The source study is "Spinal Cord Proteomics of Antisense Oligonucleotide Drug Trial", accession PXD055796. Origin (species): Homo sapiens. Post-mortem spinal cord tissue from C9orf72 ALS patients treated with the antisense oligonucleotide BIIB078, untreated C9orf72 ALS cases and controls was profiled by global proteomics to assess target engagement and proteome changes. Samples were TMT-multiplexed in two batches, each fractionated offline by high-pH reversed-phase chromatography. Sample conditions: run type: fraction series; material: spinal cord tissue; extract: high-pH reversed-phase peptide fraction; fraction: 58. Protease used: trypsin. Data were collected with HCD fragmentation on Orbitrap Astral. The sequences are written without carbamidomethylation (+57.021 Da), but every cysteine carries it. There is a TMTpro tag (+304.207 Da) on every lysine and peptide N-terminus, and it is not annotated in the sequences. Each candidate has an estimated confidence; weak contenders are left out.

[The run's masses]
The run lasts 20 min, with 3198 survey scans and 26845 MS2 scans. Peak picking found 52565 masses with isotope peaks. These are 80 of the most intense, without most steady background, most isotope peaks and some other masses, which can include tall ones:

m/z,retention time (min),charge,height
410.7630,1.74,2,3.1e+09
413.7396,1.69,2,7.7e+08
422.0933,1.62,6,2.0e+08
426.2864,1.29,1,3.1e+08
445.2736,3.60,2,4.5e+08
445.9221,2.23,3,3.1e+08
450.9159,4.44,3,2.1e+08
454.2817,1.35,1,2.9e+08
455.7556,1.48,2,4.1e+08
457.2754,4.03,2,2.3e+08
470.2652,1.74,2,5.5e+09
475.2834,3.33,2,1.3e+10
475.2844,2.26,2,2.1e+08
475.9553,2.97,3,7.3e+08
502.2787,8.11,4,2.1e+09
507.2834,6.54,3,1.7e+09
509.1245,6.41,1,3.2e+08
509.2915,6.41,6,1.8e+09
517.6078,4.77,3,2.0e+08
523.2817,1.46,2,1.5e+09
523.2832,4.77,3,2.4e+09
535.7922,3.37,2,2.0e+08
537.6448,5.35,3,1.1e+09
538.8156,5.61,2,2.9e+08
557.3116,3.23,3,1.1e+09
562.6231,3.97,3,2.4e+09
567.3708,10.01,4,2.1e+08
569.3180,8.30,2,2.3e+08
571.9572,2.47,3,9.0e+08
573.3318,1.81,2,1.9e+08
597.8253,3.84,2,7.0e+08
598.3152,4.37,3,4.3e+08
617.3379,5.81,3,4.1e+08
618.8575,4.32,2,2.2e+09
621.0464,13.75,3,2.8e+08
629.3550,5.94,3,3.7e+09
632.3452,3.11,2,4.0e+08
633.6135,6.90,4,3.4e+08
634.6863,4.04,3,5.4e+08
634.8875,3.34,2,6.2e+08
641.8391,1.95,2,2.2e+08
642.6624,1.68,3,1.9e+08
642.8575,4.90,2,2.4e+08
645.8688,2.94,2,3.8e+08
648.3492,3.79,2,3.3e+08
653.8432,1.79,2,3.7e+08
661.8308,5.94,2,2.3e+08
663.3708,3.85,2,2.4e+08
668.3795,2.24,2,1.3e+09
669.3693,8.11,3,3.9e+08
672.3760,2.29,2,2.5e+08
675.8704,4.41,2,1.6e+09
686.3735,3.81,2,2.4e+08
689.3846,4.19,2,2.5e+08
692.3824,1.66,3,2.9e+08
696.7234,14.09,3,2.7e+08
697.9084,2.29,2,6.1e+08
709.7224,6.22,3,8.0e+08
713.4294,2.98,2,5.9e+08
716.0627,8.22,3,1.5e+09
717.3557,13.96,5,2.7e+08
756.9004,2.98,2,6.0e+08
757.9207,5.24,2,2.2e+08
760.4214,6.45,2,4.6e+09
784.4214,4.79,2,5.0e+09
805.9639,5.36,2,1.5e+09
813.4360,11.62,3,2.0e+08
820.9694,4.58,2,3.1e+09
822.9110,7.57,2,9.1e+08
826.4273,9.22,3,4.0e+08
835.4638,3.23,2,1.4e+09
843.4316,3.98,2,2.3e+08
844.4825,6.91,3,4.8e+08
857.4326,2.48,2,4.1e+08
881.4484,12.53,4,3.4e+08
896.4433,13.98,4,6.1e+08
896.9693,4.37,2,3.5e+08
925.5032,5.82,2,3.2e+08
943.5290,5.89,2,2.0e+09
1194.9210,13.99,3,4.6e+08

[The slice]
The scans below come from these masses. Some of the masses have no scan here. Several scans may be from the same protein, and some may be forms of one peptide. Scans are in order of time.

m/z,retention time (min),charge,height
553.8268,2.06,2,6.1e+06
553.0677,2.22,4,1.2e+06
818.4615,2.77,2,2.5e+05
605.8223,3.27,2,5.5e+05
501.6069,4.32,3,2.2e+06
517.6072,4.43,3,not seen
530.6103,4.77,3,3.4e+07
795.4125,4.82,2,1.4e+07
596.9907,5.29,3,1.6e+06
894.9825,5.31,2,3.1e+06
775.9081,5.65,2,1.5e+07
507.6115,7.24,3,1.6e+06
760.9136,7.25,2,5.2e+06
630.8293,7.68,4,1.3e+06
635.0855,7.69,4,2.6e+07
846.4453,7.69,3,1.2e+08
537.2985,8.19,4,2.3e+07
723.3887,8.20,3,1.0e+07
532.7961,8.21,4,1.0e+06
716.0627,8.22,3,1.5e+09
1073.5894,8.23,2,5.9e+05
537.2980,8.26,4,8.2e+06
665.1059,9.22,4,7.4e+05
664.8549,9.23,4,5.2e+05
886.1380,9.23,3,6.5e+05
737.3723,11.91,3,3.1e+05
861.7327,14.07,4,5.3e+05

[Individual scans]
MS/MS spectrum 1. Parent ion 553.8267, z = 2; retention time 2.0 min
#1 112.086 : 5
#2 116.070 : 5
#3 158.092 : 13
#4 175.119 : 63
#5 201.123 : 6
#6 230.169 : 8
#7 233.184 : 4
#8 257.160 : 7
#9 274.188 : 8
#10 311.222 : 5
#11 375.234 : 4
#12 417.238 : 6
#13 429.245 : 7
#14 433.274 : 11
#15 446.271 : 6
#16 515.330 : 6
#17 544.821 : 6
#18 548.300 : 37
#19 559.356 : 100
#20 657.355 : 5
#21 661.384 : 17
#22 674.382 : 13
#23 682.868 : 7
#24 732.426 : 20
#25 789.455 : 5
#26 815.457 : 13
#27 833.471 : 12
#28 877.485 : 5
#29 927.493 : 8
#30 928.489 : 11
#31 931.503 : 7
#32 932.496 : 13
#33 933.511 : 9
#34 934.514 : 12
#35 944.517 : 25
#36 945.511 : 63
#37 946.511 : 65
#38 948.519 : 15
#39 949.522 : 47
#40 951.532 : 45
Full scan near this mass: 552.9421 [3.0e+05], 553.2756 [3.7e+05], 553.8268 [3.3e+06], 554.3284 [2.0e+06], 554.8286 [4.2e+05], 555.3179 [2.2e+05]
Ion assignments:
y5: 559.356
y1: 175.119
b2: 548.300
b4: 732.426
b3: 661.384
y6: 674.382
y1-17: 158.092
b5-18: 815.457
b5: 833.471
b1: 433.274
y2: 274.188
y2-17: 257.160
y4-17: 429.245
precursor-18^2+: 544.821
int TV: 201.123
y4: 446.271
Imm-R-17: 112.086
y6-17: 657.355
y3: 375.234
Interpretation: QDLATVR
Estimated probability: 99%
Source protein: Glial fibrillary acidic protein (GFAP, P14136)

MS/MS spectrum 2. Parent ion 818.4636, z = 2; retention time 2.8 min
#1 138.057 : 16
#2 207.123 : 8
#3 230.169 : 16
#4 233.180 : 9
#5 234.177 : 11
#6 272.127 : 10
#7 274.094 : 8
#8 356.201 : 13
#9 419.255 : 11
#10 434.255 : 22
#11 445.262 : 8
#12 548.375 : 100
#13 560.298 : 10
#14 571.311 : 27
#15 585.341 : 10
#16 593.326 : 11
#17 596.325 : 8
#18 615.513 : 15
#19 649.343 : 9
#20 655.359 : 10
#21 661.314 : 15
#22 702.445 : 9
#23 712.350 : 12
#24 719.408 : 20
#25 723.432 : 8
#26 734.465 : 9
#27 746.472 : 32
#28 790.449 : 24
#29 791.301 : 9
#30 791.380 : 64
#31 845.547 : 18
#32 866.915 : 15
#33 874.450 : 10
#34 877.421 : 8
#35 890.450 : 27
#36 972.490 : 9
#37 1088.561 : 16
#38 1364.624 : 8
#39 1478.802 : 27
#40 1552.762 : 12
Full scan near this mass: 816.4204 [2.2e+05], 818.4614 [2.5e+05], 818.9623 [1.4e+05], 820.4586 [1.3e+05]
Ion assignments:
y2: 548.375
b5: 791.380
y4: 746.472
b6: 890.450
b1: 434.255
y5: 845.547
b8: 1088.561
y9-17^2+: 593.326
Interpretation: EGQGDVPTPK
Estimated probability: 40%
Source protein: Protein SGT1 homolog (SUGT1, Q9Y2Z0), if the peptide is right

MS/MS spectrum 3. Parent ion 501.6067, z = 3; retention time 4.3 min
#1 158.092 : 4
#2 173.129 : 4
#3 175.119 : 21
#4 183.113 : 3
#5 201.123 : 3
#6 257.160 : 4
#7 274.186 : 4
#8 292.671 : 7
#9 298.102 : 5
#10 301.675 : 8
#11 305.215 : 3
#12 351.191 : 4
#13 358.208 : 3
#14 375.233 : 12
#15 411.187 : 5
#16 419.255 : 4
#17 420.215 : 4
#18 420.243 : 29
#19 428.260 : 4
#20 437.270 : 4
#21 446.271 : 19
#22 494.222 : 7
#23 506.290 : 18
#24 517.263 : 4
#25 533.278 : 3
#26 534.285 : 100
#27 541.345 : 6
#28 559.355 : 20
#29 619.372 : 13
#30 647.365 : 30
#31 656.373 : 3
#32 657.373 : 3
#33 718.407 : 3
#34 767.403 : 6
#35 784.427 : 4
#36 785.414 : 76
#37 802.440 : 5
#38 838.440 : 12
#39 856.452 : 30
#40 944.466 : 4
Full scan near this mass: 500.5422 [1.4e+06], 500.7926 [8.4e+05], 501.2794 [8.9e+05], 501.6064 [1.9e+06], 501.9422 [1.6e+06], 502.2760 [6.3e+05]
Compared with scan 1, this peptide measures about 396.16 Da heavier. Recurring here: scan 1's y1, y2, y3, y4 and y5. Shifted by that mass: that scan's b2 to 944.466 (b6 here).
Ion assignments:
b2: 534.285
y7: 785.414
b3: 647.365
y8: 856.452
b1: 420.243
y1: 175.119
y5: 559.355
y4: 446.271
a2: 506.290
a3: 619.372
y8-18: 838.440
y3: 375.233
y5-18: 541.345
y7-18: 767.403
int AQ[Ammonia-loss]D: 298.102
int LAQ[Ammonia-loss]D: 411.187
y1-17: 158.092
b6: 944.466
y2-17: 257.160
y4-18: 428.260
int TV-28: 173.129
y8-17^2+: 420.215
y2: 274.186
b2-17: 517.263
whole tag: 305.215
int TV-18: 183.113
y3-17: 358.208
int TV: 201.123
b4: 718.407
y6-18: 656.373
Interpretation: DNLAQ[Ammonia-loss]DLATVR
Estimated probability: 65%
Source protein: Glial fibrillary acidic protein (GFAP, P14136), if the peptide is right

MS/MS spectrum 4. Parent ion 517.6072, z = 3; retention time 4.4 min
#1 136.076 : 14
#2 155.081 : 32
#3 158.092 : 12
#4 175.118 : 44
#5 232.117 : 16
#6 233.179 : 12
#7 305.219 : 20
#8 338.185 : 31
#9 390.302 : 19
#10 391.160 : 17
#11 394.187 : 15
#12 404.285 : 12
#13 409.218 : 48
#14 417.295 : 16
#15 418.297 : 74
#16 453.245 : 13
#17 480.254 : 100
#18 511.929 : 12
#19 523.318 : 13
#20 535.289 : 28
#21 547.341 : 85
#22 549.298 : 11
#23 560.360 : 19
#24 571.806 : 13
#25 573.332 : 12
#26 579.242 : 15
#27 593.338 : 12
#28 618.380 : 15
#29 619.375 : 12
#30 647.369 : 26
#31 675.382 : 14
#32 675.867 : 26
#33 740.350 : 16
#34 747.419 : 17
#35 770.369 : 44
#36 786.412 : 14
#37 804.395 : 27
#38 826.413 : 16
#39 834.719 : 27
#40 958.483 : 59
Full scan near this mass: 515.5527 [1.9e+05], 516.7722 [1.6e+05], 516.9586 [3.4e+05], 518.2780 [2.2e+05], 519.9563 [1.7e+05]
Ion assignments:
y4: 480.254
b2: 547.341
b1: 418.297
b6: 958.483
y3: 409.218
y1: 175.118
y2: 338.185
y7: 804.395
a1: 390.302
b4: 747.419
b5-18: 826.413
y4-17^2+: 232.117
b3: 618.380
y7-17^2+: 394.187
Imm-Y: 136.076
y5: 593.338
y1-17: 158.092
precursor-17^3+: 511.929
Interpretation: LEAEN[Ammonia-loss]NLAAYR
Estimated probability: 35%
Could also be: LEAENN[Ammonia-loss]LAAYR 35%
Positional isomers that this scan does not fully resolve.
Source protein: Glial fibrillary acidic protein (GFAP, P14136), if the peptide is right

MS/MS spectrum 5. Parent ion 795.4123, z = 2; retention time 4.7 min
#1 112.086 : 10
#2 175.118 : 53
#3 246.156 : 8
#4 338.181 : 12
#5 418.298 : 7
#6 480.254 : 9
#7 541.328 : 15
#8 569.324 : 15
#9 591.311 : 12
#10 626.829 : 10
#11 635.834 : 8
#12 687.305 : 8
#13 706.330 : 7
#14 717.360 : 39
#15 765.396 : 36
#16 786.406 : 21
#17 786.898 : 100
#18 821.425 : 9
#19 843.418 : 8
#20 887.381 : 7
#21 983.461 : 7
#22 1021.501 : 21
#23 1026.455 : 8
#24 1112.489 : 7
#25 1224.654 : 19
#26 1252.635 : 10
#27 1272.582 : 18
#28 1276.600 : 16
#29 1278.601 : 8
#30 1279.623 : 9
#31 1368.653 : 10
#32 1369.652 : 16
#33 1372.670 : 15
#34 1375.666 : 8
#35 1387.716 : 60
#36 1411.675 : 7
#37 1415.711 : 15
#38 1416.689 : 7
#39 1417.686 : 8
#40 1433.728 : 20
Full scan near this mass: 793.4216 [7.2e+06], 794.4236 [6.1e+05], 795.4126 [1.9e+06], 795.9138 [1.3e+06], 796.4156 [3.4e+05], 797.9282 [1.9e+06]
Ion assignments:
precursor-17^2+: 786.898
a10: 1387.716
y1: 175.118
precursor-18^2+: 786.406
y9: 1021.501
a9: 1224.654
b10: 1415.711
b2: 569.324
a2: 541.328
y2: 338.181
b9: 1252.635
Imm-R-17: 112.086
y7: 821.425
y4: 480.254
b1: 418.298
Interpretation: LEAENNLAAYR with a sodium ion in place of a proton (+21.982 Da) (unlocalised)
Estimated probability: 90%
Source protein: Glial fibrillary acidic protein (GFAP, P14136)

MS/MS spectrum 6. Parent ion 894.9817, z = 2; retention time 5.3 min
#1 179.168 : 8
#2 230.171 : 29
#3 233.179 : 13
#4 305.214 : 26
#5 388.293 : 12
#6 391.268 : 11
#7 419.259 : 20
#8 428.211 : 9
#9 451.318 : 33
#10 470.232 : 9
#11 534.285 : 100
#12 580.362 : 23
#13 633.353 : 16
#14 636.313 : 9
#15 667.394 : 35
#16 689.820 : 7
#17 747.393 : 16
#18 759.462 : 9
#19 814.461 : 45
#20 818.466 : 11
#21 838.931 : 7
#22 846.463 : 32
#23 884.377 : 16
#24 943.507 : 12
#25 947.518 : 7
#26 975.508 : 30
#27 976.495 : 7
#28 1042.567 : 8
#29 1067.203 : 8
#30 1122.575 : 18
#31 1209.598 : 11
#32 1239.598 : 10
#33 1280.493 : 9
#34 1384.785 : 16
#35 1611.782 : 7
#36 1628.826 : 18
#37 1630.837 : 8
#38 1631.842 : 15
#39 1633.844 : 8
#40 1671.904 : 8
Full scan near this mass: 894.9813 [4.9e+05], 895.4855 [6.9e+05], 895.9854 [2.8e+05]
Ion assignments:
b2: 534.285
y4: 814.461
y3: 667.394
y1: 451.318
b5: 846.463
b6: 975.508
whole tag: 305.214
y2: 580.362
b1: 419.259
b7: 1122.575
b4: 747.393
b3: 633.353
y5: 943.507
b8: 1209.598
a5: 818.466
a1: 391.268
int DVNV: 428.211
y6: 1042.567
Interpretation: NDVNVEFSEK
Estimated probability: 99%
Source protein: Protein SGT1 homolog (SUGT1, Q9Y2Z0)

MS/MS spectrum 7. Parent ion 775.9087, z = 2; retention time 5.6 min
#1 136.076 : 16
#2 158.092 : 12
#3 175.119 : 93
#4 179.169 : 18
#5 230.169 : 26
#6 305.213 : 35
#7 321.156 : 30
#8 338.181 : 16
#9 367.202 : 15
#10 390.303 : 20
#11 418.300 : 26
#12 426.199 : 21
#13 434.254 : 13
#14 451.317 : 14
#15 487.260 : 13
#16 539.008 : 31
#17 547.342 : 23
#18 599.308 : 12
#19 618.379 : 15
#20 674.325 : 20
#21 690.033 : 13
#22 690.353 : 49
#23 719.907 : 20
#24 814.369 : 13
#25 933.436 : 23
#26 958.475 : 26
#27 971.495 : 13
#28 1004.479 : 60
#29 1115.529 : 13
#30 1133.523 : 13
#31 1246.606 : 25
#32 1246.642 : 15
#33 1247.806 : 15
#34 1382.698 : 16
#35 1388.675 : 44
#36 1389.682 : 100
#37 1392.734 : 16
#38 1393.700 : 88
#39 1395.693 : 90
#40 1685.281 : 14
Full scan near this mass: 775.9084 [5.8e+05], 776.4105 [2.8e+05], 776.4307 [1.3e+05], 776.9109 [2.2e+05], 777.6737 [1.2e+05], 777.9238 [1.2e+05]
Against scan 5, the neutral mass is about 39.01 Da lighter. Recurring here: that scan's b1, y1 and y2.
Ion assignments:
y1: 175.119
y9: 1004.479
y6: 690.353
whole tag: 305.213
y2-17: 321.156
b6: 958.475
b1: 418.300
y8: 933.436
b2: 547.342
a1: 390.303
Imm-Y: 136.076
y2: 338.181
b3: 618.379
y10: 1133.523
y10-18: 1115.529
y1-17: 158.092
Interpretation: LEAENN[Ammonia-loss]LAAYR
Estimated probability: 50%
Could also be: LEAEN[Ammonia-loss]NLAAYR 20%
Positional isomers that this scan does not fully resolve.
Source protein: Glial fibrillary acidic protein (GFAP, P14136), if the peptide is right

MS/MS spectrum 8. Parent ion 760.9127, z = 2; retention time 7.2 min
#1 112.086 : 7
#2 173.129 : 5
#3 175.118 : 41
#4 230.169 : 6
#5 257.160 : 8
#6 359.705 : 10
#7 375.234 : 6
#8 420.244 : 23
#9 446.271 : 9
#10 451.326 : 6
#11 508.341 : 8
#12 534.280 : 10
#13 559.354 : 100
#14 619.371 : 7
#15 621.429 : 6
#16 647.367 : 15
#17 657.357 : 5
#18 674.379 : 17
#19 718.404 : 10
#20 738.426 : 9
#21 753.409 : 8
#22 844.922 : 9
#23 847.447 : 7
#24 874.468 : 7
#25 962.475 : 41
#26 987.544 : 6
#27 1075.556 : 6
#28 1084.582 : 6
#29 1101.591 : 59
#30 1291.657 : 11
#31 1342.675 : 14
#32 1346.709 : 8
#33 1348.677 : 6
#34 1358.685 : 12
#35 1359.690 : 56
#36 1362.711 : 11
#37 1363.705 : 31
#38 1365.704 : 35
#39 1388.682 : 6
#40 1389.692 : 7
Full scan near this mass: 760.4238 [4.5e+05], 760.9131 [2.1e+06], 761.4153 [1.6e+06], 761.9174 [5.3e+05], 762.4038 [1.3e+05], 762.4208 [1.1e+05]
Compared with scan 1, this peptide measures about 414.17 Da heavier. Shared peaks include that scan's y1, y3, y4, y5 and y6. Moved by the same mass: scan 1's b1 to 847.447 (b5 here), b2 to 962.475 (b6 here), b3 to 1075.556 (b7 here).
Ion assignments:
y5: 559.354
y10: 1101.591
y1: 175.118
b6: 962.475
b1: 420.244
y6: 674.379
b3: 647.367
b2: 534.280
b4: 718.404
y4: 446.271
y2-17: 257.160
b10: 1346.709
b5: 847.447
a3: 619.371
y8: 874.468
Imm-R-17: 112.086
b7: 1075.556
y9: 987.544
y3: 375.234
y6-17: 657.357
Interpretation: DNLAQ[Deamidated]DLATVR
Estimated probability: 99%
Source protein: Glial fibrillary acidic protein (GFAP, P14136)

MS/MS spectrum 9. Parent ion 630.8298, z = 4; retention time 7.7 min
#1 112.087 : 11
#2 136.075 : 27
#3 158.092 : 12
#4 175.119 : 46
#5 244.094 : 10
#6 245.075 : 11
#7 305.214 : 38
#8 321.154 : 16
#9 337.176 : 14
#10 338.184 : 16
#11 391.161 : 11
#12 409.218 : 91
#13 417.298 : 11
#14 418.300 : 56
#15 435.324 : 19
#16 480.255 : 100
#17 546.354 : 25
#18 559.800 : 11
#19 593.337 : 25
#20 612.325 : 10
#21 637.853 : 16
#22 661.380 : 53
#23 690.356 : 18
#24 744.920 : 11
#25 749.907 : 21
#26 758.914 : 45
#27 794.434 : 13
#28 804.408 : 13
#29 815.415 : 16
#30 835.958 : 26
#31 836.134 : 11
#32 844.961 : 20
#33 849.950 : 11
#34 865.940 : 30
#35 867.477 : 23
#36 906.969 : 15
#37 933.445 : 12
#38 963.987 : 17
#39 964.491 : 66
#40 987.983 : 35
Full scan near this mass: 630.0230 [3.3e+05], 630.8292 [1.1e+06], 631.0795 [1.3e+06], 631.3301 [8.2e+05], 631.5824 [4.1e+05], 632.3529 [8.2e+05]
Relative to scan 5, the neutral mass is about 930.48 Da heavier. Shared peaks include scan 5's b1, y1, y2 and y4.
Ion assignments:
y4: 480.255
y3: 409.218
b14^2+: 964.491
b1: 418.300
b3: 661.380
y1: 175.119
b10^2+: 758.914
whole tag: 305.214
y17^2+: 987.983
y15^2+: 865.940
Imm-Y: 136.075
b2: 546.354
y5: 593.337
b10-18^2+: 749.907
y6: 690.356
b8^2+: 637.853
y14^2+: 815.415
y2-17: 321.154
y2: 338.184
b13-18^2+: 906.969
b11^2+: 794.434
y7: 804.408
y8: 933.445
y1-17: 158.092
Imm-R-17: 112.087
int DE: 245.075
b12-18^2+: 849.950
int QD: 244.094
Interpretation: LQDETNLRLEAENN[Ammonia-loss]LAAYR
Estimated probability: 60%
Could also be: LQDETNLRLEAEN[Ammonia-loss]NLAAYR 15%
Positional isomers that this scan does not fully resolve.
Source protein: Glial fibrillary acidic protein (GFAP, P14136), if the peptide is right

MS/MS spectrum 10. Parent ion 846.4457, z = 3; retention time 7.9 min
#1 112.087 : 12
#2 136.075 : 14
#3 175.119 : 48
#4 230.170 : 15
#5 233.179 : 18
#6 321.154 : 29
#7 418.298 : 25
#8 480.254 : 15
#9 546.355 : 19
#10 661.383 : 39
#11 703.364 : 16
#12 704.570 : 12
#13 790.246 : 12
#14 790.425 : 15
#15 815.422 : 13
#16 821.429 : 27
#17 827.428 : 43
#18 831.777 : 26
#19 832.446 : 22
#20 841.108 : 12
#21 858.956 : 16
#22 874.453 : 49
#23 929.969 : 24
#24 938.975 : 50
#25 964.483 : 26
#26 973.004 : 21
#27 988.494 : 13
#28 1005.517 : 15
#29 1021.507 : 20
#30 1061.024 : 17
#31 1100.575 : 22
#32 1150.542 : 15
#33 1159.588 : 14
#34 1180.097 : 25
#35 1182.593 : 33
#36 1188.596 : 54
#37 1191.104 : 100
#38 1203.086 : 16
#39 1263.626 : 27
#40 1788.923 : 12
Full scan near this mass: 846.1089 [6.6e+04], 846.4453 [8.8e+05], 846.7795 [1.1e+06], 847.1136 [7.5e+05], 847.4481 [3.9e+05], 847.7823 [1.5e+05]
Compared with scan 5, this peptide measures about 947.51 Da heavier. The peaks in common include that scan's b1, y1, y4, y7 and y9.
Ion assignments:
y16^2+: 938.975
y15^2+: 874.453
y1: 175.119
b3: 661.383
y2-17: 321.154
y7: 821.429
y11: 1263.626
b14-17^2+: 964.483
b1: 418.298
y16-18^2+: 929.969
b17^2+: 1100.575
b14^2+: 973.004
y9: 1021.507
b2: 546.355
b12^2+: 858.956
b4: 790.425
y10: 1150.542
b6: 1005.517
y4: 480.254
Imm-Y: 136.075
y14-17^2+: 815.422
b6-17: 988.494
Imm-R-17: 112.087
Interpretation: LQDETNLRLEAENNLAAYR
Estimated probability: 99%
Source protein: Glial fibrillary acidic protein (GFAP, P14136)

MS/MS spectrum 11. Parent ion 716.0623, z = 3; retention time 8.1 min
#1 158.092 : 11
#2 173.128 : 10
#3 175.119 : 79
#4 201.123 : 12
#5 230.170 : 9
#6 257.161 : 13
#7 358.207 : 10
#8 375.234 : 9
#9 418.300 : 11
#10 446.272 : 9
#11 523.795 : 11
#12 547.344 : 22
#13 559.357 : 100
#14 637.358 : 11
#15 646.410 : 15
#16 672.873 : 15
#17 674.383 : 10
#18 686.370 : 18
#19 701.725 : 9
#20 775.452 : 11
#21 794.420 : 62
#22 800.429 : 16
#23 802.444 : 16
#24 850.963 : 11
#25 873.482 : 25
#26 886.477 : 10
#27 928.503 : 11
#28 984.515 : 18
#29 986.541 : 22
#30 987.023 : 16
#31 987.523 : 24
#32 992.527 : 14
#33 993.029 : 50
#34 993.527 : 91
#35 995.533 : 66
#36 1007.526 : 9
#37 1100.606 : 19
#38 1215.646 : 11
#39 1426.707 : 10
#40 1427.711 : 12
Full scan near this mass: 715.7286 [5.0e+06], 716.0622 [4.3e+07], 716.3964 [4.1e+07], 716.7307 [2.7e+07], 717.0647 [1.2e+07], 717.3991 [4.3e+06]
Compared with scan 1, this peptide measures about 1039.53 Da heavier. Shared peaks include scan 1's y1, y3, y4, y5 and y6.
Ion assignments:
y5: 559.357
y1: 175.119
b11^2+: 794.420
y8: 873.482
b15^2+: 986.541
b2: 547.344
y10: 1100.606
y12^2+: 686.370
y7: 802.444
y14^2+: 800.429
b9^2+: 672.873
b3: 646.410
y2-17: 257.161
int TV: 201.123
b4: 775.452
y11: 1215.646
b8^2+: 637.358
b1: 418.300
b14-17^2+: 928.503
b6^2+: 523.795
b12^2+: 850.963
y1-17: 158.092
b13^2+: 886.477
int TV-28: 173.128
y6: 674.383
y3-17: 358.207
y4: 446.272
y3: 375.234
Interpretation: LEVERDNLAQDLATVR
Estimated probability: 98%
Source protein: Glial fibrillary acidic protein (GFAP, P14136)

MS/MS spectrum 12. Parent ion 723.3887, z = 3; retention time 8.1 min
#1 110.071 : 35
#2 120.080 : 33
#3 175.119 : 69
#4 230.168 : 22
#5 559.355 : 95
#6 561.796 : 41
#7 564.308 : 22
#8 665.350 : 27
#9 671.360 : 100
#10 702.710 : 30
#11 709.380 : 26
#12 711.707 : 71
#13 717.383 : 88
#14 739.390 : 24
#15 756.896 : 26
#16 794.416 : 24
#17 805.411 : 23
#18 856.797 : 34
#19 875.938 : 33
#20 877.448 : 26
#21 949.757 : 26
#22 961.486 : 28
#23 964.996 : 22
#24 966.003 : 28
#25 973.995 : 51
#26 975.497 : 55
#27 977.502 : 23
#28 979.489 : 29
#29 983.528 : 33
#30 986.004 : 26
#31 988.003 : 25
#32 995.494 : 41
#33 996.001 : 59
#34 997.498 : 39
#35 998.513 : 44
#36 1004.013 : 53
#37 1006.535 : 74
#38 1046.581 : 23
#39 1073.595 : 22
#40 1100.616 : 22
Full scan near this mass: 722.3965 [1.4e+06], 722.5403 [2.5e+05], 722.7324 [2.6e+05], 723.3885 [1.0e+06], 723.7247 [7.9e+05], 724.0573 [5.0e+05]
Ion assignments: nothing assigned
Interpretation: unidentified

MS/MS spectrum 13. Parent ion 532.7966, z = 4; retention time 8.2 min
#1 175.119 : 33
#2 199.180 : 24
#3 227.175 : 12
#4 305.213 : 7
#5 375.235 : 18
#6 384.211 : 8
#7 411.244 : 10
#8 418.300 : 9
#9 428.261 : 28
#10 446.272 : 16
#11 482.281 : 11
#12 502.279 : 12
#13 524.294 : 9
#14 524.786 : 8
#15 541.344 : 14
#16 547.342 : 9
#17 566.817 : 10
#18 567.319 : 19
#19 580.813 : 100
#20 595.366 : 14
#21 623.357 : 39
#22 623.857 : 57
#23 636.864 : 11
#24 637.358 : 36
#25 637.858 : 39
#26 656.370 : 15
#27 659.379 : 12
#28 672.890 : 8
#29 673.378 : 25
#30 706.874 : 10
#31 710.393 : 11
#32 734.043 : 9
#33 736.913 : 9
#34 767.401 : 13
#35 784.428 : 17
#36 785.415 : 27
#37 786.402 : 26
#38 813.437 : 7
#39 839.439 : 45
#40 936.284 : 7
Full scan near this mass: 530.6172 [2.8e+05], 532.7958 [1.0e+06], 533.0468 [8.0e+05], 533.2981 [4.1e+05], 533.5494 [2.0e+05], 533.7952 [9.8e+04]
Compared with scan 11, this peptide measures about 18.01 Da lighter. Recurring here: scan 11's b1, b2, b8^2+, y1, y3 and y4. Shifted by that mass, divided by the ion's charge: scan 11's b11^2+ to 785.415, y6 to 656.370, y7 to 784.428.
Ion assignments:
b7^2+: 580.813
b8^2+ isotope: 637.858
b8^2+: 637.358
y1: 175.119
y4-18: 428.261
b11^2+: 785.415
y3: 375.235
y7: 784.428
y4: 446.272
y6: 656.370
y5-18: 541.344
y7-17: 767.401
b1: 418.300
b10^2+: 736.913
b2: 547.342
y7-17^2+: 384.211
whole tag: 305.213
Interpretation: LEVERDNLAQD[Dehydrated]LATVR
Estimated probability: 75%
Could also be: LEVERDNLAQDLAT[Dehydrated]VR 5%
Positional isomers that this scan does not fully resolve.
Source protein: Glial fibrillary acidic protein (GFAP, P14136)

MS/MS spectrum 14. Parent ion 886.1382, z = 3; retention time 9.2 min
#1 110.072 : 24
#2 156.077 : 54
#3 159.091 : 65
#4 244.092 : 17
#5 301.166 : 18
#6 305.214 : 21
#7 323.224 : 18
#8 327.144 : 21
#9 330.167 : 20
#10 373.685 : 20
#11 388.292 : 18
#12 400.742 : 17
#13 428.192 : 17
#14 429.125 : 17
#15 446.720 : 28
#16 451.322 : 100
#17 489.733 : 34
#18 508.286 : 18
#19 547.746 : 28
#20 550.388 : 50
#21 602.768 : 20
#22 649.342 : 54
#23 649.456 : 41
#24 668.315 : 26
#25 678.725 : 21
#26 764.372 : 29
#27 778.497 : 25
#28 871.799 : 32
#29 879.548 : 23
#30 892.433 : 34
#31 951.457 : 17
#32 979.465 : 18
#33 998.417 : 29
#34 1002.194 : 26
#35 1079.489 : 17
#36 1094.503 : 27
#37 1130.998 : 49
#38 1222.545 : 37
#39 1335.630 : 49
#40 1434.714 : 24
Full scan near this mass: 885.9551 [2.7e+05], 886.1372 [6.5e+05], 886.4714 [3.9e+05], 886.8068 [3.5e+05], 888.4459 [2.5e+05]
Ion assignments:
y1: 451.322
Imm-W: 159.091
b3: 649.342
y2: 550.388
b9: 1335.630
y3: 649.456
b8: 1222.545
b5: 892.433
b4: 764.372
b7: 1094.503
y4: 778.497
b10: 1434.714
y5: 879.548
whole tag: 305.214
int TEV: 330.167
b6: 979.465
int NE: 244.092
Interpretation: TNEDQSDQLVWRTEVVK as its M+1 isotope
Estimated probability: 85%
Source protein: Copine-6 (CPNE6, O95741)

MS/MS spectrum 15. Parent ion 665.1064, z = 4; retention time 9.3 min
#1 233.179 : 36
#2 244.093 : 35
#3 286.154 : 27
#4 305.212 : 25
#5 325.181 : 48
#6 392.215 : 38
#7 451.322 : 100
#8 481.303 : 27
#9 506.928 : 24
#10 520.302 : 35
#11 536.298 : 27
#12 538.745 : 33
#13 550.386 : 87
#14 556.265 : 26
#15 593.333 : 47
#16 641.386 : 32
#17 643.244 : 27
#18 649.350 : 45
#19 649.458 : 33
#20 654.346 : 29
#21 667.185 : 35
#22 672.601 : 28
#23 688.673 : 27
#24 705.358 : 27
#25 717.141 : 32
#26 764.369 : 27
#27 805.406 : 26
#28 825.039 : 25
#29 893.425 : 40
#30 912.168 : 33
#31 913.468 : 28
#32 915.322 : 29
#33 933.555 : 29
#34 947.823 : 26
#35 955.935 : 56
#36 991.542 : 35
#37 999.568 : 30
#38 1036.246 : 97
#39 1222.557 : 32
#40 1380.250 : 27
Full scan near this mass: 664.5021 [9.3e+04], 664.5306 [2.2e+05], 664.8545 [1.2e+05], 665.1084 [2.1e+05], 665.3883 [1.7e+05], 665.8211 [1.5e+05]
Ion assignments:
y1: 451.322
y2: 550.386
b3: 649.350
b5: 893.425
b2: 520.302
y3: 649.458
b4: 764.369
whole tag: 305.212
Interpretation: TNEDQ[Deamidated]SDQLVWRTEVVK as its M+1 isotope
Estimated probability: 75%
Source protein: Copine-6 (CPNE6, O95741), if the peptide is right

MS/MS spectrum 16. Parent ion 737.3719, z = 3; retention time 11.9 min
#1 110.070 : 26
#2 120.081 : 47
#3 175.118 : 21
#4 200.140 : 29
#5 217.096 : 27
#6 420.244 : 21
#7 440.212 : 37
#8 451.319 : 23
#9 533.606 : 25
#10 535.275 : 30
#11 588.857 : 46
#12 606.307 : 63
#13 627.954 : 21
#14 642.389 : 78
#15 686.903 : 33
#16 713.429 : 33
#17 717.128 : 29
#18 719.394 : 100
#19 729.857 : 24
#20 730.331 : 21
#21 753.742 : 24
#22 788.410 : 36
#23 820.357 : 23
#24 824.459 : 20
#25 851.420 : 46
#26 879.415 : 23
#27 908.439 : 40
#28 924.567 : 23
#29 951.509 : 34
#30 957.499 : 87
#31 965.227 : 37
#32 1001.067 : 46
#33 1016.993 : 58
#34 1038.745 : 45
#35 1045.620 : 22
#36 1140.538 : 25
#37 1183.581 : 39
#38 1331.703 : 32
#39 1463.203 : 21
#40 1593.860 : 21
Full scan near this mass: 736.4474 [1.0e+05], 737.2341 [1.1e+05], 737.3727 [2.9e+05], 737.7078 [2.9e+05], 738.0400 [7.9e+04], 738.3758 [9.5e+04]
Ion assignments:
b4: 719.394
y9: 957.499
y6: 642.389
b3: 606.307
Imm-F: 120.081
y7: 713.429
y12: 1331.703
b2: 535.275
b7: 1140.538
b5: 879.415
y1: 175.118
b1: 420.244
y8-18: 824.459
Interpretation: DDALCFNIDEAPGTVLR
Estimated probability: 99%
Source protein: Inter-alpha-trypsin inhibitor heavy chain H3 (ITIH3, Q06033)

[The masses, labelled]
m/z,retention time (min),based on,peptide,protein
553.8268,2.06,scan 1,QDLATVR,GFAP
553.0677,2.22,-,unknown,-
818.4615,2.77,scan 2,EGQGDVPTPK (only a guess),"SUGT1, if the peptide is right"
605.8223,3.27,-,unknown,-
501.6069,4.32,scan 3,DNLAQ[Ammonia-loss]DLATVR (uncertain),"GFAP, if the peptide is right"
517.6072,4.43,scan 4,LEAEN[Ammonia-loss]NLAAYR (only a guess),"GFAP, if the peptide is right"
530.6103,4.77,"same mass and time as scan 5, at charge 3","LEAENNLAAYR, carrying a sodium ion in place of a proton (+21.982 Da) at an undetermined site",GFAP
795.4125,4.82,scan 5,LEAENNLAAYR with a sodium ion in place of a proton (+21.982 Da) (unlocalised),GFAP
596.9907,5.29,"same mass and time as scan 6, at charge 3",NDVNVEFSEK,SUGT1
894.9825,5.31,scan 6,NDVNVEFSEK,SUGT1
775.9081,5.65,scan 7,LEAENN[Ammonia-loss]LAAYR (uncertain),"GFAP, if the peptide is right"
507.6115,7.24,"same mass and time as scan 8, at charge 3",DNLAQ[Deamidated]DLATVR,GFAP
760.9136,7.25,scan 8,DNLAQ[Deamidated]DLATVR,GFAP
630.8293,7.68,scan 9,LQDETNLRLEAENN[Ammonia-loss]LAAYR (uncertain),"GFAP, if the peptide is right"
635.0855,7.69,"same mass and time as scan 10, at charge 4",LQDETNLRLEAENNLAAYR,GFAP
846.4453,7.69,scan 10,LQDETNLRLEAENNLAAYR,GFAP
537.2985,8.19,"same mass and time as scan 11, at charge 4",LEVERDNLAQDLATVR,GFAP
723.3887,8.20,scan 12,unknown,-
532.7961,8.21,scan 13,LEVERDNLAQD[Dehydrated]LATVR (site uncertain),GFAP
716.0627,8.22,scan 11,LEVERDNLAQDLATVR,GFAP
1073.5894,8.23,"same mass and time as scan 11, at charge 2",LEVERDNLAQDLATVR,GFAP
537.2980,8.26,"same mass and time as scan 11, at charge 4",LEVERDNLAQDLATVR,GFAP
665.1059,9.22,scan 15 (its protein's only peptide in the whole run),TNEDQ[Deamidated]SDQLVWRTEVVK as its M+1 isotope (uncertain),"CPNE6, if the peptide is right (rests on one peptide)"
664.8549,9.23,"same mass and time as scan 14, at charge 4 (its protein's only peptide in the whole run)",TNEDQSDQLVWRTEVVK as its M+1 isotope,CPNE6 (rests on one peptide)
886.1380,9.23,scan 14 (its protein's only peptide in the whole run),TNEDQSDQLVWRTEVVK as its M+1 isotope,CPNE6 (rests on one peptide)
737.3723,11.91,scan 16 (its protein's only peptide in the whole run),DDALCFNIDEAPGTVLR,ITIH3 (rests on one peptide)
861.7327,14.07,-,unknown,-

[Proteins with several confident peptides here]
- Scans 1, 5, 8, 10, 11 and 13: 5 peptides of Glial fibrillary acidic protein (GFAP, P14136). These scans cover residues 137-152 and 155-173 of its 432 residues. Scans 3, 4, 7 and 9 may belong here too.